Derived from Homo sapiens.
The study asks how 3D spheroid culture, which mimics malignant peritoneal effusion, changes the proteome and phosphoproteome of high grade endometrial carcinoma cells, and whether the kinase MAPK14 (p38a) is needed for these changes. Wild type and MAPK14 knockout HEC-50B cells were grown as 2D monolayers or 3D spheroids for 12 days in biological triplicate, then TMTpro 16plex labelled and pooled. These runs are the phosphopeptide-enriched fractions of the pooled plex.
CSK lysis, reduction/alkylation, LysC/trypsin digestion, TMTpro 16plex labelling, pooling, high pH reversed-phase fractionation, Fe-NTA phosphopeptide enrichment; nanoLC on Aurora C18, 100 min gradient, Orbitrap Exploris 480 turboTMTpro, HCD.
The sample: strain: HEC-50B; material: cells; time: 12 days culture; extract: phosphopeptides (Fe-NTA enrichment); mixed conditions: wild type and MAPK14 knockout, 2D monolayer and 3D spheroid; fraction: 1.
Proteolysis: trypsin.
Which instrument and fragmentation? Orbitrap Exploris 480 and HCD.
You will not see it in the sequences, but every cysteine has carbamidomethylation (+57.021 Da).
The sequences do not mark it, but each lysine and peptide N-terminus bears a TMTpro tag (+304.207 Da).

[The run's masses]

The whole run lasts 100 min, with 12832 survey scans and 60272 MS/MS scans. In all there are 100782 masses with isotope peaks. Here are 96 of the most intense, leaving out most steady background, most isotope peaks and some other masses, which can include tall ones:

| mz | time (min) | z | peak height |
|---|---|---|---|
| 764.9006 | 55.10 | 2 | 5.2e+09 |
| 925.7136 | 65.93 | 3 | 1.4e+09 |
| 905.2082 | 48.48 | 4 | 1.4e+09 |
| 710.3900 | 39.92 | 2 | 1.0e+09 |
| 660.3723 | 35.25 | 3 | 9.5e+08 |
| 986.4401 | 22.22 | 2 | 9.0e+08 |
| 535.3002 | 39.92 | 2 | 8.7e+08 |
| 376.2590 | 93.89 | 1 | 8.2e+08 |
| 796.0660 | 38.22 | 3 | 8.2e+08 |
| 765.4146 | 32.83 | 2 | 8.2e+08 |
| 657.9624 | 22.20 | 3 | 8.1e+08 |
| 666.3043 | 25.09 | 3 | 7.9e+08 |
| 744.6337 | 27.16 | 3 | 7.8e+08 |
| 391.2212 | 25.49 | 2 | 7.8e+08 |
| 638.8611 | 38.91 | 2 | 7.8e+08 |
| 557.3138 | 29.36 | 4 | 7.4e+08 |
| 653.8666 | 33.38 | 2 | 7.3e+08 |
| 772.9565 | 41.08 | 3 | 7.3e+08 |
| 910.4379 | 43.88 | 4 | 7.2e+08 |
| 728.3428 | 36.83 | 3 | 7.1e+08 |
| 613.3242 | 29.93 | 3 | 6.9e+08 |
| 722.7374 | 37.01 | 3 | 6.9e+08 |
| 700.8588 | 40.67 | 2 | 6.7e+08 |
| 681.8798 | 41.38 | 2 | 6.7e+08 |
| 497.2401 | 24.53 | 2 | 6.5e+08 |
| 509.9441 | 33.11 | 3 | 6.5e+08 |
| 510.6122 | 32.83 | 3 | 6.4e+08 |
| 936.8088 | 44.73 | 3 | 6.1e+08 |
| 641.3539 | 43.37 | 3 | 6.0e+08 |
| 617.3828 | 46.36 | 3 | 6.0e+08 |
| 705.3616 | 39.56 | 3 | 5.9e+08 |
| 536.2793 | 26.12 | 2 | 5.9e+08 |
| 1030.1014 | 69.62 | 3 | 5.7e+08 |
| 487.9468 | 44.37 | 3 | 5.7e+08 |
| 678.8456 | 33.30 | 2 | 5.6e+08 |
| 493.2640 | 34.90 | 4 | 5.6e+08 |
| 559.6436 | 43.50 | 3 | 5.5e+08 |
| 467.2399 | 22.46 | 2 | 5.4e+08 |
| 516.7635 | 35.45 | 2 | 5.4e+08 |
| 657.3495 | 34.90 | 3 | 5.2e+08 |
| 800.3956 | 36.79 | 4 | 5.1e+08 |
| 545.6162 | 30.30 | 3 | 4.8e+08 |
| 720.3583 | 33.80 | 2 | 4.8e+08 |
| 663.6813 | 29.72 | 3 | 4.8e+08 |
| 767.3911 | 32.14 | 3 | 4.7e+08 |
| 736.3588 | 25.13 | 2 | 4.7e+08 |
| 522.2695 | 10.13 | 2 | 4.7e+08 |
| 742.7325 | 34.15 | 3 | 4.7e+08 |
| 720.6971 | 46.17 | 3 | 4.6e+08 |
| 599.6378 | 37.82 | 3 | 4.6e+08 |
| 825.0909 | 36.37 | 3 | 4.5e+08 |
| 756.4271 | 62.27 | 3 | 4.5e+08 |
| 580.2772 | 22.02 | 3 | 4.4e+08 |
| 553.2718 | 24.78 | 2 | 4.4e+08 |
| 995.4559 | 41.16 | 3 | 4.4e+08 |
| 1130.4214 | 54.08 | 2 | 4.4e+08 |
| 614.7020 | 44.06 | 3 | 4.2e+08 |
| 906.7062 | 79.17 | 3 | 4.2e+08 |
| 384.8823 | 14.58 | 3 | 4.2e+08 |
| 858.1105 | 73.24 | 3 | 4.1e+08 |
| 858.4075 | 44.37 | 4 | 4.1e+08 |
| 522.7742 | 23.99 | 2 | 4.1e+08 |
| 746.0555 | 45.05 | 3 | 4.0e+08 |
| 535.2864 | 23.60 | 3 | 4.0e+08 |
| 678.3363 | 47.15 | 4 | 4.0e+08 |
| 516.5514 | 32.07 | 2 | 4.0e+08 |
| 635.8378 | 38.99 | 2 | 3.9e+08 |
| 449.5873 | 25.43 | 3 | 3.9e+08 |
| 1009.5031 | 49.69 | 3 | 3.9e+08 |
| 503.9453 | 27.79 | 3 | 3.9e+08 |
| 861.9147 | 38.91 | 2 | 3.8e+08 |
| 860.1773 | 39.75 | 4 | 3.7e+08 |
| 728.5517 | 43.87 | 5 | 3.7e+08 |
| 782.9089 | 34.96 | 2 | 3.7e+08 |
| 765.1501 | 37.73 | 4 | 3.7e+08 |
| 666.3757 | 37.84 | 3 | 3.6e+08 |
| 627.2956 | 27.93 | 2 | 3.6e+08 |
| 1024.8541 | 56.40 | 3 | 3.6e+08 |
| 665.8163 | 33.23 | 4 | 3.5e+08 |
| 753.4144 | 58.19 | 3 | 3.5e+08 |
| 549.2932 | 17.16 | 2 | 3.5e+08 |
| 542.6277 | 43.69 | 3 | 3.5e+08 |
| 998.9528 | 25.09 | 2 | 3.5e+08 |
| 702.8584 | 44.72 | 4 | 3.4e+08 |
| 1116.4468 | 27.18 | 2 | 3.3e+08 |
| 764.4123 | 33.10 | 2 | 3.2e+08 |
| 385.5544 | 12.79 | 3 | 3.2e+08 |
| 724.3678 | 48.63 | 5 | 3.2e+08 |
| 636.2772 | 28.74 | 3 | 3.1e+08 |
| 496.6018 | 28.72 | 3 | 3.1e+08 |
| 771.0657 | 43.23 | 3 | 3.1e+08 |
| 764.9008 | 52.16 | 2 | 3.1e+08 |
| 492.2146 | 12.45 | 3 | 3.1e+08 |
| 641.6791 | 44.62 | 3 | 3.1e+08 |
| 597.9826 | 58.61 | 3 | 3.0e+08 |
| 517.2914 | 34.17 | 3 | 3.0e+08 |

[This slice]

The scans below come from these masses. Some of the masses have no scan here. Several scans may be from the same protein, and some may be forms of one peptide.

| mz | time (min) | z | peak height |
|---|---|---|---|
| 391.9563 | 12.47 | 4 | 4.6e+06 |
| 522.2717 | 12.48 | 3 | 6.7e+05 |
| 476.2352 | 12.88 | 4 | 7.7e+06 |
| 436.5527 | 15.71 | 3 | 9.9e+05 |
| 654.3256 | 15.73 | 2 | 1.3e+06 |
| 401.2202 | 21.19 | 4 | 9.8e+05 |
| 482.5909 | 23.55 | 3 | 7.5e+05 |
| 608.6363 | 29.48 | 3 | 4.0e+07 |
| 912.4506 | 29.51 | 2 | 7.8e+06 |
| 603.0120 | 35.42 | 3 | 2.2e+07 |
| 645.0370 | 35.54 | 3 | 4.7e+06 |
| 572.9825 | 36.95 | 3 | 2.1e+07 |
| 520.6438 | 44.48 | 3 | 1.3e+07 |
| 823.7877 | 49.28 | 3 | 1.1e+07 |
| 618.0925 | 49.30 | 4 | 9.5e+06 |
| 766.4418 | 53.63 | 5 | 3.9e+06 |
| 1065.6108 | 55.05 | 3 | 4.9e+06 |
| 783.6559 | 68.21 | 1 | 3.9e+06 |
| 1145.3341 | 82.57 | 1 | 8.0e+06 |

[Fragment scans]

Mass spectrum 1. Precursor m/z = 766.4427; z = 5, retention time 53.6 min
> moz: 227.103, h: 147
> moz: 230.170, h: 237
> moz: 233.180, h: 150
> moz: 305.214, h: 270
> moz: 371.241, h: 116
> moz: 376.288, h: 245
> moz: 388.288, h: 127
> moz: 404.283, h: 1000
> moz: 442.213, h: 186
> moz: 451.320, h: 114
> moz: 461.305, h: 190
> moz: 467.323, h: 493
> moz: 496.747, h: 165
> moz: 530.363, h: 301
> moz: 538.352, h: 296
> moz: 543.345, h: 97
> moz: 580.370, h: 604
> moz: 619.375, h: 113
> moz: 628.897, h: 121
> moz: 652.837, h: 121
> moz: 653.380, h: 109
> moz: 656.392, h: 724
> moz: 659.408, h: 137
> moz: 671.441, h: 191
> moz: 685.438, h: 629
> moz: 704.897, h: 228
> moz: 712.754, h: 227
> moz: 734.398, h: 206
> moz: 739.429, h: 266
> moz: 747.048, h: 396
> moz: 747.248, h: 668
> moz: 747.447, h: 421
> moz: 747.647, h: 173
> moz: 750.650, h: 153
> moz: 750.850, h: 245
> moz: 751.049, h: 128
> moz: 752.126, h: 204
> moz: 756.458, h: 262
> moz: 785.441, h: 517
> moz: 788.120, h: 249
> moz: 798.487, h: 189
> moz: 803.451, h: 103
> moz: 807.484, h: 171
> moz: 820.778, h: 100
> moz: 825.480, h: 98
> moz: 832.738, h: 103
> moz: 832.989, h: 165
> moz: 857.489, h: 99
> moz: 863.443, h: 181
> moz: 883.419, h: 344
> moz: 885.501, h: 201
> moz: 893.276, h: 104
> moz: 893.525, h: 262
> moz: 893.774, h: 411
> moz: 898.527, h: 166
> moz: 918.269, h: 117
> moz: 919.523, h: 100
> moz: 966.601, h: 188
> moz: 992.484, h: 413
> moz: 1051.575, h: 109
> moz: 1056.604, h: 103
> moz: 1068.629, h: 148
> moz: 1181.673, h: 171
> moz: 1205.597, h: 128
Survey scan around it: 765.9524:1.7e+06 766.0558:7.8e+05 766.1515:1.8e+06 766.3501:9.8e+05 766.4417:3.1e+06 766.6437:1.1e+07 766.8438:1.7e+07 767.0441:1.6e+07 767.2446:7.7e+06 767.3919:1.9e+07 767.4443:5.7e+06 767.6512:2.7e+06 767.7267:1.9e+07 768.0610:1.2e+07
Fragment ions: y1 at 451.320, y2 at 538.352, b1 at 404.283, b3++ at 467.323, b5++ at 580.370, b6++ at 628.897, b7++ at 685.438, b9++ at 798.487, b12+++ at 752.126, a1 at 376.288, int KPE at 659.408, int PKPE at 756.458, int PEPKE at 885.501, int PKPEPI at 966.601, cleaved tag at 305.214
Likeliest peptide: VPKPEPIPEPKEPS[Phospho]PEKNSK
P(correct): 0.85
Other contenders: VPKPEPIPEPKEPSPEKNS[Phospho]K 0.10
From: Serine/arginine repetitive matrix protein 1 (SRRM1, Q8IYB3)

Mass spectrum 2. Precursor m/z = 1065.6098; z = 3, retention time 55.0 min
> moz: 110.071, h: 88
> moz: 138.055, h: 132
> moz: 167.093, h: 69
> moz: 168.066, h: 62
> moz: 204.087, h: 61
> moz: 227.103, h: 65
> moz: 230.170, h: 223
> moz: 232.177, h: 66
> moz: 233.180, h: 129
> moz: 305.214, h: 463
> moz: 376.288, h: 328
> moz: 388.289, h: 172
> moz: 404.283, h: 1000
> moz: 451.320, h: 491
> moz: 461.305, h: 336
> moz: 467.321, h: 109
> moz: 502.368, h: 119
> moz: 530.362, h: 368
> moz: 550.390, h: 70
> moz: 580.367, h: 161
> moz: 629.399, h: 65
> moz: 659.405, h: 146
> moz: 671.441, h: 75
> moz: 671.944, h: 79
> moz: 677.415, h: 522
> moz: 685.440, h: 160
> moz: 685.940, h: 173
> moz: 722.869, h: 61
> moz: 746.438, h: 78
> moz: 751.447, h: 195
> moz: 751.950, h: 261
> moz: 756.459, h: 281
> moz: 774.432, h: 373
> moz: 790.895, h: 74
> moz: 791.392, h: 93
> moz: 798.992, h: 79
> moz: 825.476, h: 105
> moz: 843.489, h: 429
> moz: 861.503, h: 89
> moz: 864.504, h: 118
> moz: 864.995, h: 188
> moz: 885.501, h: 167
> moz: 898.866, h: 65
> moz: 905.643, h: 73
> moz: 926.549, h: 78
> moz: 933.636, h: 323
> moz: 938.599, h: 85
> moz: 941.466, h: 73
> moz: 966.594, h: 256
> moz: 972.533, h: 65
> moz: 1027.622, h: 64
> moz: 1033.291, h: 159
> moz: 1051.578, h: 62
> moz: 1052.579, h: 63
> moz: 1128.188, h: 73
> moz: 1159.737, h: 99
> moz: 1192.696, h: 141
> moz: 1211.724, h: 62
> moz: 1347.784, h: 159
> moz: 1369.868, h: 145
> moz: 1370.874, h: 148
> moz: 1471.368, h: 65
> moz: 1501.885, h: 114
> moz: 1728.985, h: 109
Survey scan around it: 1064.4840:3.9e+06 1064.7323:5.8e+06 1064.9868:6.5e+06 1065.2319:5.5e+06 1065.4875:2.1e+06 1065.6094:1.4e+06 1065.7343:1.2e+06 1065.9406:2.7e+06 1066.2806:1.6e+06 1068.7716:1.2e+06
Compared with scan 1, this peptide measures about 633.37 Da lighter. Recurring here: scan 1's b1, b3++, b7++ and y1.
Fragment ions: y1 at 451.320, y2 at 580.367, y3 at 677.415, y5 at 941.466, b1 at 404.283, b3 at 933.636, b3++ at 467.321, b5 at 1159.737, b7 at 1369.868, b7++ at 685.440, y3-H2O at 659.405, y4-H3PO4 at 746.438, y5-H3PO4 at 843.489, y6-H3PO4 at 972.533, y8-H3PO4 at 1501.885, y8-H3PO4++ at 751.447, a1 at 376.288, a3 at 905.643, int PE at 227.103, int PK-CO at 502.368, int PK at 530.362, int PKPE at 756.459, int PEPKE at 885.501, int PKPEPI at 966.594, cleaved tag at 305.214, b7++ isotope at 685.940, y8-H3PO4++ isotope at 751.950, b7 isotope at 1370.874
Likeliest peptide: VPKPEPIPEPKEPS[Phospho]PEK
P(correct): 0.99
From: Serine/arginine repetitive matrix protein 1 (SRRM1, Q8IYB3)

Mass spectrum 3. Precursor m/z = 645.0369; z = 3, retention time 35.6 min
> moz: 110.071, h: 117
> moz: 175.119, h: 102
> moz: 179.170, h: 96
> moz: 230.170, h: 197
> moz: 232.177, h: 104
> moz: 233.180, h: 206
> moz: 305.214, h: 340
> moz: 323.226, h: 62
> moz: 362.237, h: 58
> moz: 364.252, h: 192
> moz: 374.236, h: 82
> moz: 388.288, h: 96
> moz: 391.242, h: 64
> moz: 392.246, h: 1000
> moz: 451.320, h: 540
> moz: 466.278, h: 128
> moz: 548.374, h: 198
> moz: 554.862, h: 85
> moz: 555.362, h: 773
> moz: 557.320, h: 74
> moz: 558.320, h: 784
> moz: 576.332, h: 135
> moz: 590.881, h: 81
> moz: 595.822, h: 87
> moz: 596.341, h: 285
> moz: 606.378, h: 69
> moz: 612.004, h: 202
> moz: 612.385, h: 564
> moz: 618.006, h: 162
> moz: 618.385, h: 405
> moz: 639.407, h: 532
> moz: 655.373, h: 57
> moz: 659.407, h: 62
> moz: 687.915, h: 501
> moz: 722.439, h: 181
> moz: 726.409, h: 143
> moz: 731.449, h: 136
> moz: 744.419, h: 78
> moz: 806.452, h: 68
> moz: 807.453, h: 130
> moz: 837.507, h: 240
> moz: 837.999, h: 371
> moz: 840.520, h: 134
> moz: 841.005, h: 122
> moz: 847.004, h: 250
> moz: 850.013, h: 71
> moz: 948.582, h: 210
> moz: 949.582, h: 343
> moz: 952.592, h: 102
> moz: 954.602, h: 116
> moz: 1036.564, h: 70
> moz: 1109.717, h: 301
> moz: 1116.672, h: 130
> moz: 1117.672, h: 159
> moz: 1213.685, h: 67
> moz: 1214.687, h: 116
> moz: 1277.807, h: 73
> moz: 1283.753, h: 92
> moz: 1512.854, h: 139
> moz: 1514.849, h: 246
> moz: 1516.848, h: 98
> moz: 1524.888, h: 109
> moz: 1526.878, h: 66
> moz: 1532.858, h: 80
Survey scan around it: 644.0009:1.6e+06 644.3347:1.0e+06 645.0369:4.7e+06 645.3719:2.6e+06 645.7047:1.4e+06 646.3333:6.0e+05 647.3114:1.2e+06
Fragment ions: y1 at 451.320, y4 at 1109.717, y4++ at 555.362, y5++ at 590.881, y6 at 1277.807, y6++ at 639.407, b1 at 392.246, y8-H3PO4++ at 722.439, b3-H3PO4 at 558.320, b4-H3PO4 at 655.373, b5-H3PO4 at 726.409, a1 at 364.252, int PEK at 659.407, cleaved tag at 305.214
Likeliest peptide: SPS[Phospho]PAPEKK
P(correct): 0.98
From: Serine/arginine repetitive matrix protein 1 (SRRM1, Q8IYB3)

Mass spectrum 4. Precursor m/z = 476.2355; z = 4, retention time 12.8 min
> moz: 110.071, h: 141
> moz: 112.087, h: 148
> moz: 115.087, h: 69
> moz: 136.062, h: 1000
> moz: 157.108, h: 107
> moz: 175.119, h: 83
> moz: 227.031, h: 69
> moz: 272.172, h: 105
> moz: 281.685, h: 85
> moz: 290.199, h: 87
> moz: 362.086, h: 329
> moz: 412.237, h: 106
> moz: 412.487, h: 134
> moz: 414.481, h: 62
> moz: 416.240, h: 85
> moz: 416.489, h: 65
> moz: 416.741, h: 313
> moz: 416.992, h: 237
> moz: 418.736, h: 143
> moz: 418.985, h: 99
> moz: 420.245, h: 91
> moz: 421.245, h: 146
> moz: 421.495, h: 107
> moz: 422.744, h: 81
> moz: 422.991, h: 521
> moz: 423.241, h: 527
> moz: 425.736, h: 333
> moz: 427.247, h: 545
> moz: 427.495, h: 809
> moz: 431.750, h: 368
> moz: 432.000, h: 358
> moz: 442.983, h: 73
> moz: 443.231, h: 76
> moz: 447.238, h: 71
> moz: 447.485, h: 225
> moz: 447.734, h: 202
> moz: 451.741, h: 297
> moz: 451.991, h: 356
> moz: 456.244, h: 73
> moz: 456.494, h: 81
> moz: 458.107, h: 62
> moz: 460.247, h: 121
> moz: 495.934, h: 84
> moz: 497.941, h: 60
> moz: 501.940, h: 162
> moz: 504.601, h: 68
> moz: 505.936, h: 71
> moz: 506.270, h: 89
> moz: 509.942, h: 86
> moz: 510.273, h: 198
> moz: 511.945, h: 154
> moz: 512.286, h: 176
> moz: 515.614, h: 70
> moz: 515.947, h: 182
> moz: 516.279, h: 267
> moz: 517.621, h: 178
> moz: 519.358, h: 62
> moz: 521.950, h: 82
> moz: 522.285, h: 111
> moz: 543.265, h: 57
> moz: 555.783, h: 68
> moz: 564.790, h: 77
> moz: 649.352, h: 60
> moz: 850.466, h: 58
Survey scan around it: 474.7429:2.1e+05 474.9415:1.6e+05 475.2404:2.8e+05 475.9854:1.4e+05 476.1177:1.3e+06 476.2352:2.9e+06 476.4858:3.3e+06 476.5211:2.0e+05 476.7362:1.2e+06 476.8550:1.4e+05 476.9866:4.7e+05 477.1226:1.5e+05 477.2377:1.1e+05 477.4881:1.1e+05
Fragment ions: y1 at 175.119, y2 at 272.172, y7 at 850.466, y7++ at 425.736, b2++ at 281.685, b4++ at 443.231, y1-H2O at 157.108, y5-NH3 at 649.352, y8-H3PO4++ at 460.247, precursor-H3PO4++++ at 451.741, Imm-H at 110.071, Imm-R-NH3 at 112.087, precursor-H3PO4++++ isotope at 451.991
Likeliest peptide: TRS[Phospho]RS[Phospho]PSHTRPR
P(correct): 0.60
Other contenders: T[Phospho]RSRS[Phospho]PSHTRPR 0.30
From: Serine/arginine repetitive matrix protein 1 (SRRM1, Q8IYB3)

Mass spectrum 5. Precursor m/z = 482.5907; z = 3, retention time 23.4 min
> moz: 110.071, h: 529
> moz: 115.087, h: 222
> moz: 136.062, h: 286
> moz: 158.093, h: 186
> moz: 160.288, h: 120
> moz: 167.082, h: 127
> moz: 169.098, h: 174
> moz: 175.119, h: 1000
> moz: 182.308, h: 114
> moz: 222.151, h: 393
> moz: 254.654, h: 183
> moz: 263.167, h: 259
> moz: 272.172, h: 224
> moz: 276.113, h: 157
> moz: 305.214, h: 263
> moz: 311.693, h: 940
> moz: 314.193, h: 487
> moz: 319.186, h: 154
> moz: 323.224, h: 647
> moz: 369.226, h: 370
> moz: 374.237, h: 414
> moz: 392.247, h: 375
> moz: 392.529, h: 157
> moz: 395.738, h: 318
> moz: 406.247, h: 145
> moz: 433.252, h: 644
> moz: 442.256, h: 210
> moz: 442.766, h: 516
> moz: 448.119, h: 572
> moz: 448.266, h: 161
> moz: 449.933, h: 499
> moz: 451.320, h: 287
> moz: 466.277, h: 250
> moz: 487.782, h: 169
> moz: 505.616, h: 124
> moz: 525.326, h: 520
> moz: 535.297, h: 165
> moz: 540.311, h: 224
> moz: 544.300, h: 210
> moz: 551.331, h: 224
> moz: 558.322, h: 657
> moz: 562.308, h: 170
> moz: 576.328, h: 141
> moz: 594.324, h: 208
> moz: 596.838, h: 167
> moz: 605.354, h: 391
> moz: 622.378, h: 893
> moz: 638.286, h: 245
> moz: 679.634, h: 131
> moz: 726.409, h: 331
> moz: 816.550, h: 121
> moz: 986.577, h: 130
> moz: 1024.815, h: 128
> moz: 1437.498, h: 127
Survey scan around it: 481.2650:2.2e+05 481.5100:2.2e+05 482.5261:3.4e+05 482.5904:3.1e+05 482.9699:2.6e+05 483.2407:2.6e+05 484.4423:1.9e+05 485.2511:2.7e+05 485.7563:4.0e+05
Fragment ions: y1 at 175.119, y4 at 525.326, y4++ at 263.167, y5 at 622.378, y5++ at 311.693, y7++ at 395.738, y9++ at 487.782, y1-NH3 at 158.093, y2-NH3 at 314.193, y4-NH3++ at 254.654, y5-NH3 at 605.354, b3-H3PO4 at 558.322, b3-H2O at 638.286, b5-H3PO4 at 726.409, precursor-H3PO4+++ at 449.933, int PA at 169.098, int PPPR at 448.266, cleaved tag at 305.214
Likeliest peptide: S[Phospho]PSPAPPPRR
P(correct): 0.70
Other contenders: SPS[Phospho]PAPPPRR 0.30
From: Serine/arginine repetitive matrix protein 1 (SRRM1, Q8IYB3)

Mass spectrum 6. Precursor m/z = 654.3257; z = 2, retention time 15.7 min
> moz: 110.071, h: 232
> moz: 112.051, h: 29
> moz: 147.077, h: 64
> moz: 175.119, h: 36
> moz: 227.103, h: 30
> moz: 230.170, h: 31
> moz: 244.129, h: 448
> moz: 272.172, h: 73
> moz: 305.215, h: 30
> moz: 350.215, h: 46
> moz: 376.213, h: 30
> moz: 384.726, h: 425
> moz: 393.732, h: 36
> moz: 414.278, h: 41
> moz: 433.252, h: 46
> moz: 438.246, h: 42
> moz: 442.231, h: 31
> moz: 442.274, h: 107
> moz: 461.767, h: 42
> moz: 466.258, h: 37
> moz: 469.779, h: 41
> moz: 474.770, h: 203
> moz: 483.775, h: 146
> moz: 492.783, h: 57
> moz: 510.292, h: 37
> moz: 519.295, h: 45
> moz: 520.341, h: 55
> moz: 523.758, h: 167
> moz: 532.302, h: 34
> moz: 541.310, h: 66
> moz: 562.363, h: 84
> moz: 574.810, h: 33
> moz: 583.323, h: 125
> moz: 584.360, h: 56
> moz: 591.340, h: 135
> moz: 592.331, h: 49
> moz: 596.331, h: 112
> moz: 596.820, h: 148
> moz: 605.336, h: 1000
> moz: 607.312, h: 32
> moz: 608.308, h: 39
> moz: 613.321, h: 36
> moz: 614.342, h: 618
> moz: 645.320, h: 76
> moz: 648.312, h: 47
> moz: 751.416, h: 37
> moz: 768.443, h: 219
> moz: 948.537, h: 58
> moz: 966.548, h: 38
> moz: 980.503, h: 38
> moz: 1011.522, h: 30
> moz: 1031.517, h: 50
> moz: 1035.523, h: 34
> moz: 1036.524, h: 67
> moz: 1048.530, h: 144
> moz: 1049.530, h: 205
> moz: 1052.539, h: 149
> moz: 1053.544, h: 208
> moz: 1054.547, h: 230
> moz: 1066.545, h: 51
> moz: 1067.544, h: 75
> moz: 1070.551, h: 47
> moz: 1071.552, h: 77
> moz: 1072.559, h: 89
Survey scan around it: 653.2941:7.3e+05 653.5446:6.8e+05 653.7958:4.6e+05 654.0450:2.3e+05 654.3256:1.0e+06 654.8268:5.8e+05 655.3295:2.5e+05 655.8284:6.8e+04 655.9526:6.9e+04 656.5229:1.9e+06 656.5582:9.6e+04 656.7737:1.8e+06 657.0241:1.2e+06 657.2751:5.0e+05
Fragment ions: y1 at 147.077, y2 at 244.129, y4 at 442.231, b2 at 562.363, y2-NH3 at 227.103, y6-H3PO4 at 648.312, b4-H3PO4 at 768.443, b4-H3PO4++ at 384.726, b5-H3PO4++ at 433.252, b6-H3PO4 at 966.548, b6-H3PO4++ at 483.775, b6-H2O++ at 523.758, b7-H3PO4++ at 532.302, precursor-H3PO4++ at 605.336, precursor-H2O++ at 645.320, Imm-H at 110.071, cleaved tag at 305.215
Likeliest peptide: TRHS[Phospho]PTPQ
P(correct): 0.99
From: Serine/arginine repetitive matrix protein 1 (SRRM1, Q8IYB3)

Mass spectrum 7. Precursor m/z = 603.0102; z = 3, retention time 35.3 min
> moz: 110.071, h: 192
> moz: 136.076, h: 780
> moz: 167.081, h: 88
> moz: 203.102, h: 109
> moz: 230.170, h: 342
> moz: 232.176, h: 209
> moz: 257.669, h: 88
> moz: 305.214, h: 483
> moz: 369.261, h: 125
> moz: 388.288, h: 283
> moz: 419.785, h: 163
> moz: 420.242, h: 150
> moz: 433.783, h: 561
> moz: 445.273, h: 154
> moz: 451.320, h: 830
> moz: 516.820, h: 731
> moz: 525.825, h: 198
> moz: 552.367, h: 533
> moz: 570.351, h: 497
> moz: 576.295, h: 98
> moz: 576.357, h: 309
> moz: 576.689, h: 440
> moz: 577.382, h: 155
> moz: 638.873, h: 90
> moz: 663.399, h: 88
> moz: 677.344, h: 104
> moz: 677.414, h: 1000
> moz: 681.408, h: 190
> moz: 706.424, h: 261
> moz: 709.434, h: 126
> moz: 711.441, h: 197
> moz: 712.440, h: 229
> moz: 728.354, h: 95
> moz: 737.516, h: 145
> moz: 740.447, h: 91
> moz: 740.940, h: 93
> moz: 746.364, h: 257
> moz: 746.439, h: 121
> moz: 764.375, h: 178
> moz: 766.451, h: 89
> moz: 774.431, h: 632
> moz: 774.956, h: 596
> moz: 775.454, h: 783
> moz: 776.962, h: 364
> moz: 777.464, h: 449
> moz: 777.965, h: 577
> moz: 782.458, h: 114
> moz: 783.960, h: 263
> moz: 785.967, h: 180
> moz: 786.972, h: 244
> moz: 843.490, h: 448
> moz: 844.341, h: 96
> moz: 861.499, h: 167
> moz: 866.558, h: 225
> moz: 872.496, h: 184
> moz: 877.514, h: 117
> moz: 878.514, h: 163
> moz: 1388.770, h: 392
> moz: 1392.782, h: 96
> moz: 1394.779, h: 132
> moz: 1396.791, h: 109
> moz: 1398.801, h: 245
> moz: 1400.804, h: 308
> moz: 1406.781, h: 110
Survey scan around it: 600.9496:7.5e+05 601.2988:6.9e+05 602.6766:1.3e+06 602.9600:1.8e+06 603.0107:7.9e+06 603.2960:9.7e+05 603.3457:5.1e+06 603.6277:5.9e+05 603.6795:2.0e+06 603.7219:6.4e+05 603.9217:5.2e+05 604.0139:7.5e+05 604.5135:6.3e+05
Fragment ions: y1 at 451.320, y3 at 677.414, b1 at 737.516, b1++ at 369.261, b2 at 866.558, b2++ at 433.783, y4-H3PO4 at 746.439, y5-H3PO4 at 843.490, b4-H3PO4++ at 516.820, precursor-H3PO4+++ at 570.351, cleaved tag at 305.214
Likeliest peptide: KEPS[Phospho]PEK
P(correct): 0.95
From: Serine/arginine repetitive matrix protein 1 (SRRM1, Q8IYB3)

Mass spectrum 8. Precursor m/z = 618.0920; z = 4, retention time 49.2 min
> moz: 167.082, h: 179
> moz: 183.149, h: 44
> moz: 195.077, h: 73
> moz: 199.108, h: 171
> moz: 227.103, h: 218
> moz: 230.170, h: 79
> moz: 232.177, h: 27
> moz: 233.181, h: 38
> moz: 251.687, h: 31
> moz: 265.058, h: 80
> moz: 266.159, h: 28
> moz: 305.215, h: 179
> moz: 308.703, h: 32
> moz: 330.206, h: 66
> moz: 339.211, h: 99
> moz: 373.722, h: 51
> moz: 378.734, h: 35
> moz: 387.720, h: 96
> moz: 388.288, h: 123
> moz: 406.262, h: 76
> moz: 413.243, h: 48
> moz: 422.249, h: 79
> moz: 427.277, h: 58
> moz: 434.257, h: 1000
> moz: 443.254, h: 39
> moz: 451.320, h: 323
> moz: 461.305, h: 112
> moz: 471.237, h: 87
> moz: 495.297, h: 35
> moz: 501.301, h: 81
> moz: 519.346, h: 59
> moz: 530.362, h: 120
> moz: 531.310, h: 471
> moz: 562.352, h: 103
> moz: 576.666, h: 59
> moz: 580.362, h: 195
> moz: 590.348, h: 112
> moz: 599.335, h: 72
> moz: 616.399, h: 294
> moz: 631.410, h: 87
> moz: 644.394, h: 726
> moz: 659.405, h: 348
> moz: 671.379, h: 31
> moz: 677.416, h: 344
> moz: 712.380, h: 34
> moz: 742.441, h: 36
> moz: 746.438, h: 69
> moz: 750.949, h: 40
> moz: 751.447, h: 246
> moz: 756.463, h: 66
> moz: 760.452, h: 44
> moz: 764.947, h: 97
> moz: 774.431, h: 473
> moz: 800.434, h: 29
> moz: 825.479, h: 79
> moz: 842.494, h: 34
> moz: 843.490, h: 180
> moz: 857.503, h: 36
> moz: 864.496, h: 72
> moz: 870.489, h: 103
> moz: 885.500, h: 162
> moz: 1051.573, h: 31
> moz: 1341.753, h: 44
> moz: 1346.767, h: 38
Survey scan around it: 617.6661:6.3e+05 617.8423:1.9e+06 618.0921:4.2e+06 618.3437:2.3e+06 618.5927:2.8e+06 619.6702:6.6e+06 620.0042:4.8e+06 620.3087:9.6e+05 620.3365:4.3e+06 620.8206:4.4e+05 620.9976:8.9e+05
Compared with scan 7, this peptide measures about 662.33 Da heavier. The peaks in common include scan 7's y1 and y3. Shifted by that mass, divided by the ion's charge: scan 7's b2++ to 764.947 (b8++ here).
Fragment ions: y1 at 451.320, y2 at 580.362, y3 at 677.416, y3++ at 339.211, y5++ at 471.237, y8++ at 800.434, b1 at 434.257, b2 at 531.310, b3 at 644.394, b5 at 870.489, b8++ at 764.947, y2-H2O at 562.352, y3-H2O at 659.405, y3-H2O++ at 330.206, y4-H3PO4 at 746.438, y4-H3PO4++ at 373.722, y5-H3PO4 at 843.490, y5-H3PO4++ at 422.249, y8-H3PO4++ at 751.447, y10-H3PO4++ at 864.496, a1 at 406.262, a3 at 616.399, a5 at 842.494, int PE-CO at 199.108, int PE at 227.103, int PS[Phospho] at 265.058, int PK at 530.362, int PEPK at 756.463, int PEPKE at 885.500, cleaved tag at 305.215
Likeliest peptide: EPIPEPKEPS[Phospho]PEK
P(correct): 0.99
From: Serine/arginine repetitive matrix protein 1 (SRRM1, Q8IYB3)

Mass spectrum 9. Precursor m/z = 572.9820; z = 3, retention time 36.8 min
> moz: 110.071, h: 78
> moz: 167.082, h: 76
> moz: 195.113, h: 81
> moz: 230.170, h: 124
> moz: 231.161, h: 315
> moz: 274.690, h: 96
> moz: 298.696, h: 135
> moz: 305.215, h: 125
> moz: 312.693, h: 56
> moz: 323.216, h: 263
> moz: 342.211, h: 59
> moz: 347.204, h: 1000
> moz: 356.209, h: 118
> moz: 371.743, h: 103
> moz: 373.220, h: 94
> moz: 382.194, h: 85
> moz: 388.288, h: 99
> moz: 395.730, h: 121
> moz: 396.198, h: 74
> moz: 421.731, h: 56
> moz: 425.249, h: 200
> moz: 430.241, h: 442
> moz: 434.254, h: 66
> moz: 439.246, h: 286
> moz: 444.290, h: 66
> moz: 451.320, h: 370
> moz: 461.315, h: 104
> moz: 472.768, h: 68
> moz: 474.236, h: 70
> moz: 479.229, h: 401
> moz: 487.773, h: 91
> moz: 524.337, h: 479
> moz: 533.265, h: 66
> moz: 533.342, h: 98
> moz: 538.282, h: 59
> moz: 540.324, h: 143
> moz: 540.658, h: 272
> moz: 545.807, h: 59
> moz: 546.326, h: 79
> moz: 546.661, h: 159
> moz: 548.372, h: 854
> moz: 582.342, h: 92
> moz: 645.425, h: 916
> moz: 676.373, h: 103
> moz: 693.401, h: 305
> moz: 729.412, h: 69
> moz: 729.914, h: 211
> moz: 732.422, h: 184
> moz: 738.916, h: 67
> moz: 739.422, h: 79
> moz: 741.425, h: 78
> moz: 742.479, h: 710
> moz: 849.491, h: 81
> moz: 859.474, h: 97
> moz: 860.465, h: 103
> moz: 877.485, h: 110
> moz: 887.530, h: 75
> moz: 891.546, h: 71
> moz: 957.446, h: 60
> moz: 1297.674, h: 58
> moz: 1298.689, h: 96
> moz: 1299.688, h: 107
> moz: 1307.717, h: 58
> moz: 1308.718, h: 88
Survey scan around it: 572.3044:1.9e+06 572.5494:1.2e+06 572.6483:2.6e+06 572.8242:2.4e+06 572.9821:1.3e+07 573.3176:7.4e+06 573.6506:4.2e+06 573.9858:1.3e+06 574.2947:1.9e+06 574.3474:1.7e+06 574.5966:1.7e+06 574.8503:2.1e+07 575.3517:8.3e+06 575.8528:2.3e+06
Fragment ions: y1 at 451.320, y2 at 548.372, y2++ at 274.690, y3 at 645.425, y3++ at 323.216, y4 at 742.479, y4++ at 371.743, b1 at 461.315, b1++ at 231.161, b2++ at 312.693, y7-H2O++ at 538.282, b3-H3PO4 at 693.401, b3-H3PO4++ at 347.204, b4-H3PO4++ at 395.730, b5-H3PO4 at 877.485, b5-H2O at 957.446, b5-H3PO4++ at 439.246, b5-H2O++ at 479.229, b6-H3PO4++ at 487.773, precursor-H3PO4+++ at 540.324, int PP at 195.113, cleaved tag at 305.215, precursor-H3PO4+++ isotope at 540.658
Likeliest peptide: RYS[Phospho]PSPPPK
P(correct): 0.99
From: Serine/arginine repetitive matrix protein 1 (SRRM1, Q8IYB3)

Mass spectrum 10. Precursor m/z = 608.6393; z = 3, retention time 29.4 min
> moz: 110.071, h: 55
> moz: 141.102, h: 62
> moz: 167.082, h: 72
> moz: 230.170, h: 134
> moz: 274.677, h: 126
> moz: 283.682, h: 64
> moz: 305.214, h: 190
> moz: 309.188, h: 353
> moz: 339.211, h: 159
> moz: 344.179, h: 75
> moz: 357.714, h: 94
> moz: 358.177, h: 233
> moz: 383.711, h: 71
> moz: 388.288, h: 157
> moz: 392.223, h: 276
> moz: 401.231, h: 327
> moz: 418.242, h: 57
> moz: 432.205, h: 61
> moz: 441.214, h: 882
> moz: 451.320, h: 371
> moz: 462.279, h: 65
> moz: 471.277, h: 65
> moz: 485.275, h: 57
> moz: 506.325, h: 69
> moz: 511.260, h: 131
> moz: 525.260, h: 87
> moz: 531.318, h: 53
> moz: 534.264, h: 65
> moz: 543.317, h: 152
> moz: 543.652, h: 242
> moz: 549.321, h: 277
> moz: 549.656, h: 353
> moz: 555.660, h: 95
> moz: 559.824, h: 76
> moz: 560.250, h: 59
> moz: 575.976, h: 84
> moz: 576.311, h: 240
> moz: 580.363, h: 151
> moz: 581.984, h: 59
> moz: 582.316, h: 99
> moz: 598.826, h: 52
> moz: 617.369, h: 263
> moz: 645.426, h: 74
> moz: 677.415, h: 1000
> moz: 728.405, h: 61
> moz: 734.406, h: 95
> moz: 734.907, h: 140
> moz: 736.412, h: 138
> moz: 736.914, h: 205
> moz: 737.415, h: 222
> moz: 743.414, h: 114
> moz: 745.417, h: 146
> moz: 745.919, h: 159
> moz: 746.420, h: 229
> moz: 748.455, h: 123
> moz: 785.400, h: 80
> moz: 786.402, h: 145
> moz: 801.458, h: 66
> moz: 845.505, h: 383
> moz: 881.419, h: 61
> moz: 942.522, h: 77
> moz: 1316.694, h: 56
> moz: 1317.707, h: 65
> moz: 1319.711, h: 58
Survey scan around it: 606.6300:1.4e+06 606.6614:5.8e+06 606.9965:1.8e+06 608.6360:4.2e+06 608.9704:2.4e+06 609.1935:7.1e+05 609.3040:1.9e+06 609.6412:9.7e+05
Fragment ions: y1 at 451.320, y2 at 580.363, y3 at 677.415, y3++ at 339.211, y4 at 748.455, y5 at 845.505, b2++ at 274.677, b3++ at 358.177, b2-NH3 at 531.318, b3-H3PO4 at 617.369, b3-H3PO4++ at 309.188, b4-H3PO4++ at 357.714, b5-H3PO4 at 881.419, b5-H3PO4++ at 441.214, b7-H3PO4++ at 525.260, precursor-H3PO4+++ at 575.976, cleaved tag at 305.214
Likeliest peptide: SRS[Phospho]PS[Phospho]PAPEK
P(correct): 0.99
From: Serine/arginine repetitive matrix protein 1 (SRRM1, Q8IYB3)

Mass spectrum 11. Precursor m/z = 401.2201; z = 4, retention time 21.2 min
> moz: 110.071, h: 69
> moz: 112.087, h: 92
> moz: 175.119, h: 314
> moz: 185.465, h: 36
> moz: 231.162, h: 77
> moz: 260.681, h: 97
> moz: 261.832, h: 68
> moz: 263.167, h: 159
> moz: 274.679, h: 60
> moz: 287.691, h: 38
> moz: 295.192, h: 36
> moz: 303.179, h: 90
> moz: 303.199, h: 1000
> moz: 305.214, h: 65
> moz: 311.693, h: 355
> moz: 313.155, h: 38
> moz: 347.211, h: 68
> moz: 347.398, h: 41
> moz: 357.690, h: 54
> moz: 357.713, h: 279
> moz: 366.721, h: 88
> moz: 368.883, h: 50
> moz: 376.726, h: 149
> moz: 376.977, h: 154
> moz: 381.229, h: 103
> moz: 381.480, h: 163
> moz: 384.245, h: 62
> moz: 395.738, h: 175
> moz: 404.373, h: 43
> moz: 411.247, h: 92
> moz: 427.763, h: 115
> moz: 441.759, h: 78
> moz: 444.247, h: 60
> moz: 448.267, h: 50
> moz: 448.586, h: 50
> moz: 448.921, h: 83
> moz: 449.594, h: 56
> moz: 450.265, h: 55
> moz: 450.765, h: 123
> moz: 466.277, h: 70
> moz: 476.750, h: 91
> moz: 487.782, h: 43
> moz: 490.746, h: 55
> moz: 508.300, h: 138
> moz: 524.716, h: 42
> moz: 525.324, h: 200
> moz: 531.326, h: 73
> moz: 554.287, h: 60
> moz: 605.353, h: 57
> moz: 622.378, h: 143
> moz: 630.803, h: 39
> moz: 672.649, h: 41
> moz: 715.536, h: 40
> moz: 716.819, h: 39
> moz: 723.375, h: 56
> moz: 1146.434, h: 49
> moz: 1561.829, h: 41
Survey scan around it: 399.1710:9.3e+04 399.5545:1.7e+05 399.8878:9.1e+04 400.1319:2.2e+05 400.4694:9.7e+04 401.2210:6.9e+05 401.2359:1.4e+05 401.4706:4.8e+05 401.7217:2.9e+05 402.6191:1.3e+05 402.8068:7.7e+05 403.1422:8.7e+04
Fragment ions: y1 at 175.119, y4 at 525.324, y4++ at 263.167, y5 at 622.378, y5++ at 311.693, y6++ at 347.211, y7++ at 395.738, b1++ at 231.162, b2++ at 274.679, b6++ at 490.746, y3-NH3 at 411.247, y4-NH3 at 508.300, y5-NH3 at 605.353, y5-NH3++ at 303.179, b2-NH3 at 531.326, b4-H3PO4++ at 357.713, b6-H3PO4++ at 441.759, precursor-H3PO4++++ at 376.726, int PPPR at 448.267, Imm-R-NH3 at 112.087, cleaved tag at 305.214, precursor-H3PO4++++ isotope at 376.977
Likeliest peptide: RSPS[Phospho]PAPPPRR
P(correct): 0.85
Other contenders: RS[Phospho]PSPAPPPRR 0.10
From: Serine/arginine repetitive matrix protein 1 (SRRM1, Q8IYB3)

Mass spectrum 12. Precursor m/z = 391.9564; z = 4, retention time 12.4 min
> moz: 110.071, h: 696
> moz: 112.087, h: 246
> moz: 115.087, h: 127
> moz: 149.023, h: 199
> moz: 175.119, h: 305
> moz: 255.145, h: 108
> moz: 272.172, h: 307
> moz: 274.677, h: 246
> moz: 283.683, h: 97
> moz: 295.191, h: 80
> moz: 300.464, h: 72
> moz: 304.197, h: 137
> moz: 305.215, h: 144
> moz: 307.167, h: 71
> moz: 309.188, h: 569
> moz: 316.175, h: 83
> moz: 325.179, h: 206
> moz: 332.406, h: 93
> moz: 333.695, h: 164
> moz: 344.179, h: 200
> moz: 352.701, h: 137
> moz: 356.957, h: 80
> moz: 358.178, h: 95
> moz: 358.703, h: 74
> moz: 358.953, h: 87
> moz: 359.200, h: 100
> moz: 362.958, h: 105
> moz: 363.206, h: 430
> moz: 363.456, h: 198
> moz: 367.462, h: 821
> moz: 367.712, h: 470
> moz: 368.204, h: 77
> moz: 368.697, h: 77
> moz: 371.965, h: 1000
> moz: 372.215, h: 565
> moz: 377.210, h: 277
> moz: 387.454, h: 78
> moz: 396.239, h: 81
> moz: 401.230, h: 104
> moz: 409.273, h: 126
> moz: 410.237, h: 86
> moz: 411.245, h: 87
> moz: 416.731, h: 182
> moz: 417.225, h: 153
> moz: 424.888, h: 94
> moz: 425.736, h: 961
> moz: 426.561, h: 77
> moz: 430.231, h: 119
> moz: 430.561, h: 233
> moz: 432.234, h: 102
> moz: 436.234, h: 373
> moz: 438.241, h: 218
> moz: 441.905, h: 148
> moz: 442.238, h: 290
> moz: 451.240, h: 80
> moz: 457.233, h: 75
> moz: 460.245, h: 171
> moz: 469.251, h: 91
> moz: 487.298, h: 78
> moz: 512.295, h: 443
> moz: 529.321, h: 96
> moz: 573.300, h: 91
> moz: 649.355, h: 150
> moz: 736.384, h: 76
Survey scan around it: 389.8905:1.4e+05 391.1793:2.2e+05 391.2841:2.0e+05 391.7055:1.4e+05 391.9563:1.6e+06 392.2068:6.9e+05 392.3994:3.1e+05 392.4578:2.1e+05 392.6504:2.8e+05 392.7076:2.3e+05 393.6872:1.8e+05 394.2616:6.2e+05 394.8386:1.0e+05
Fragment ions: y1 at 175.119, y2 at 272.172, y4 at 529.321, y5++ at 333.695, y6++ at 377.210, y7++ at 425.736, b2++ at 274.677, b3++ at 358.178, y2-NH3 at 255.145, y3-NH3 at 411.245, y4-NH3 at 512.295, y5-NH3 at 649.355, y5-NH3++ at 325.179, y6-NH3 at 736.384, y6-H2O++ at 368.204, y6-NH3++ at 368.697, y7-H2O++ at 416.731, y7-NH3++ at 417.225, y8-H3PO4++ at 460.245, b3-H3PO4++ at 309.188, b5-H3PO4++ at 401.230, precursor-H3PO4++++ at 367.462, precursor-H2O++++ at 387.454, Imm-H at 110.071, Imm-R-NH3 at 112.087, cleaved tag at 305.215, precursor-H3PO4++++ isotope at 367.712
Likeliest peptide: SRS[Phospho]PSHTRPR
P(correct): 0.98
From: Serine/arginine repetitive matrix protein 1 (SRRM1, Q8IYB3)

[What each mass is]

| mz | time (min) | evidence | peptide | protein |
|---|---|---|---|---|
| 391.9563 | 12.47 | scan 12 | SRS[Phospho]PSHTRPR | SRRM1 |
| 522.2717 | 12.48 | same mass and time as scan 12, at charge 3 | SRS[Phospho]PSHTRPR | SRRM1 |
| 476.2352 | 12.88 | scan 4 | TRS[Phospho]RS[Phospho]PSHTRPR (site uncertain) | SRRM1 |
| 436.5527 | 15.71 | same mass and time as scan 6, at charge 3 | TRHS[Phospho]PTPQ | SRRM1 |
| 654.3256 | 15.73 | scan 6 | TRHS[Phospho]PTPQ | SRRM1 |
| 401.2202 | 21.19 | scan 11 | RSPS[Phospho]PAPPPRR (site uncertain) | SRRM1 |
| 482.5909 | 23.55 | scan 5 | S[Phospho]PSPAPPPRR (site uncertain) | SRRM1 |
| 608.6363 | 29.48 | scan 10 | SRS[Phospho]PS[Phospho]PAPEK | SRRM1 |
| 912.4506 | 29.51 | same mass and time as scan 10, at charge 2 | SRS[Phospho]PS[Phospho]PAPEK | SRRM1 |
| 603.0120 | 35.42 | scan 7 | KEPS[Phospho]PEK | SRRM1 |
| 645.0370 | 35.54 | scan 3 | SPS[Phospho]PAPEKK | SRRM1 |
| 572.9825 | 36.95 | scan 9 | RYS[Phospho]PSPPPK | SRRM1 |
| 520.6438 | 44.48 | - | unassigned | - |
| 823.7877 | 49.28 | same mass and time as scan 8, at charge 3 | EPIPEPKEPS[Phospho]PEK | SRRM1 |
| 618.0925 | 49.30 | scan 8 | EPIPEPKEPS[Phospho]PEK | SRRM1 |
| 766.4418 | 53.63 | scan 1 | VPKPEPIPEPKEPS[Phospho]PEKNSK (site uncertain) | SRRM1 |
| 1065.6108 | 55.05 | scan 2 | VPKPEPIPEPKEPS[Phospho]PEK | SRRM1 |
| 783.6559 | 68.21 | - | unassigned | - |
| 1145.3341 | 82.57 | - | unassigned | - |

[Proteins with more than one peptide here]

- Scans 1, 2, 3, 4, 5, 6, 7, 8, 9, 10, 11 and 12: 12 peptides of Serine/arginine repetitive matrix protein 1 (SRRM1, Q8IYB3). These scans cover residues 207-217, 247-266, 288-299, 411-418, 559-569 and 603-611 of its 904 residues.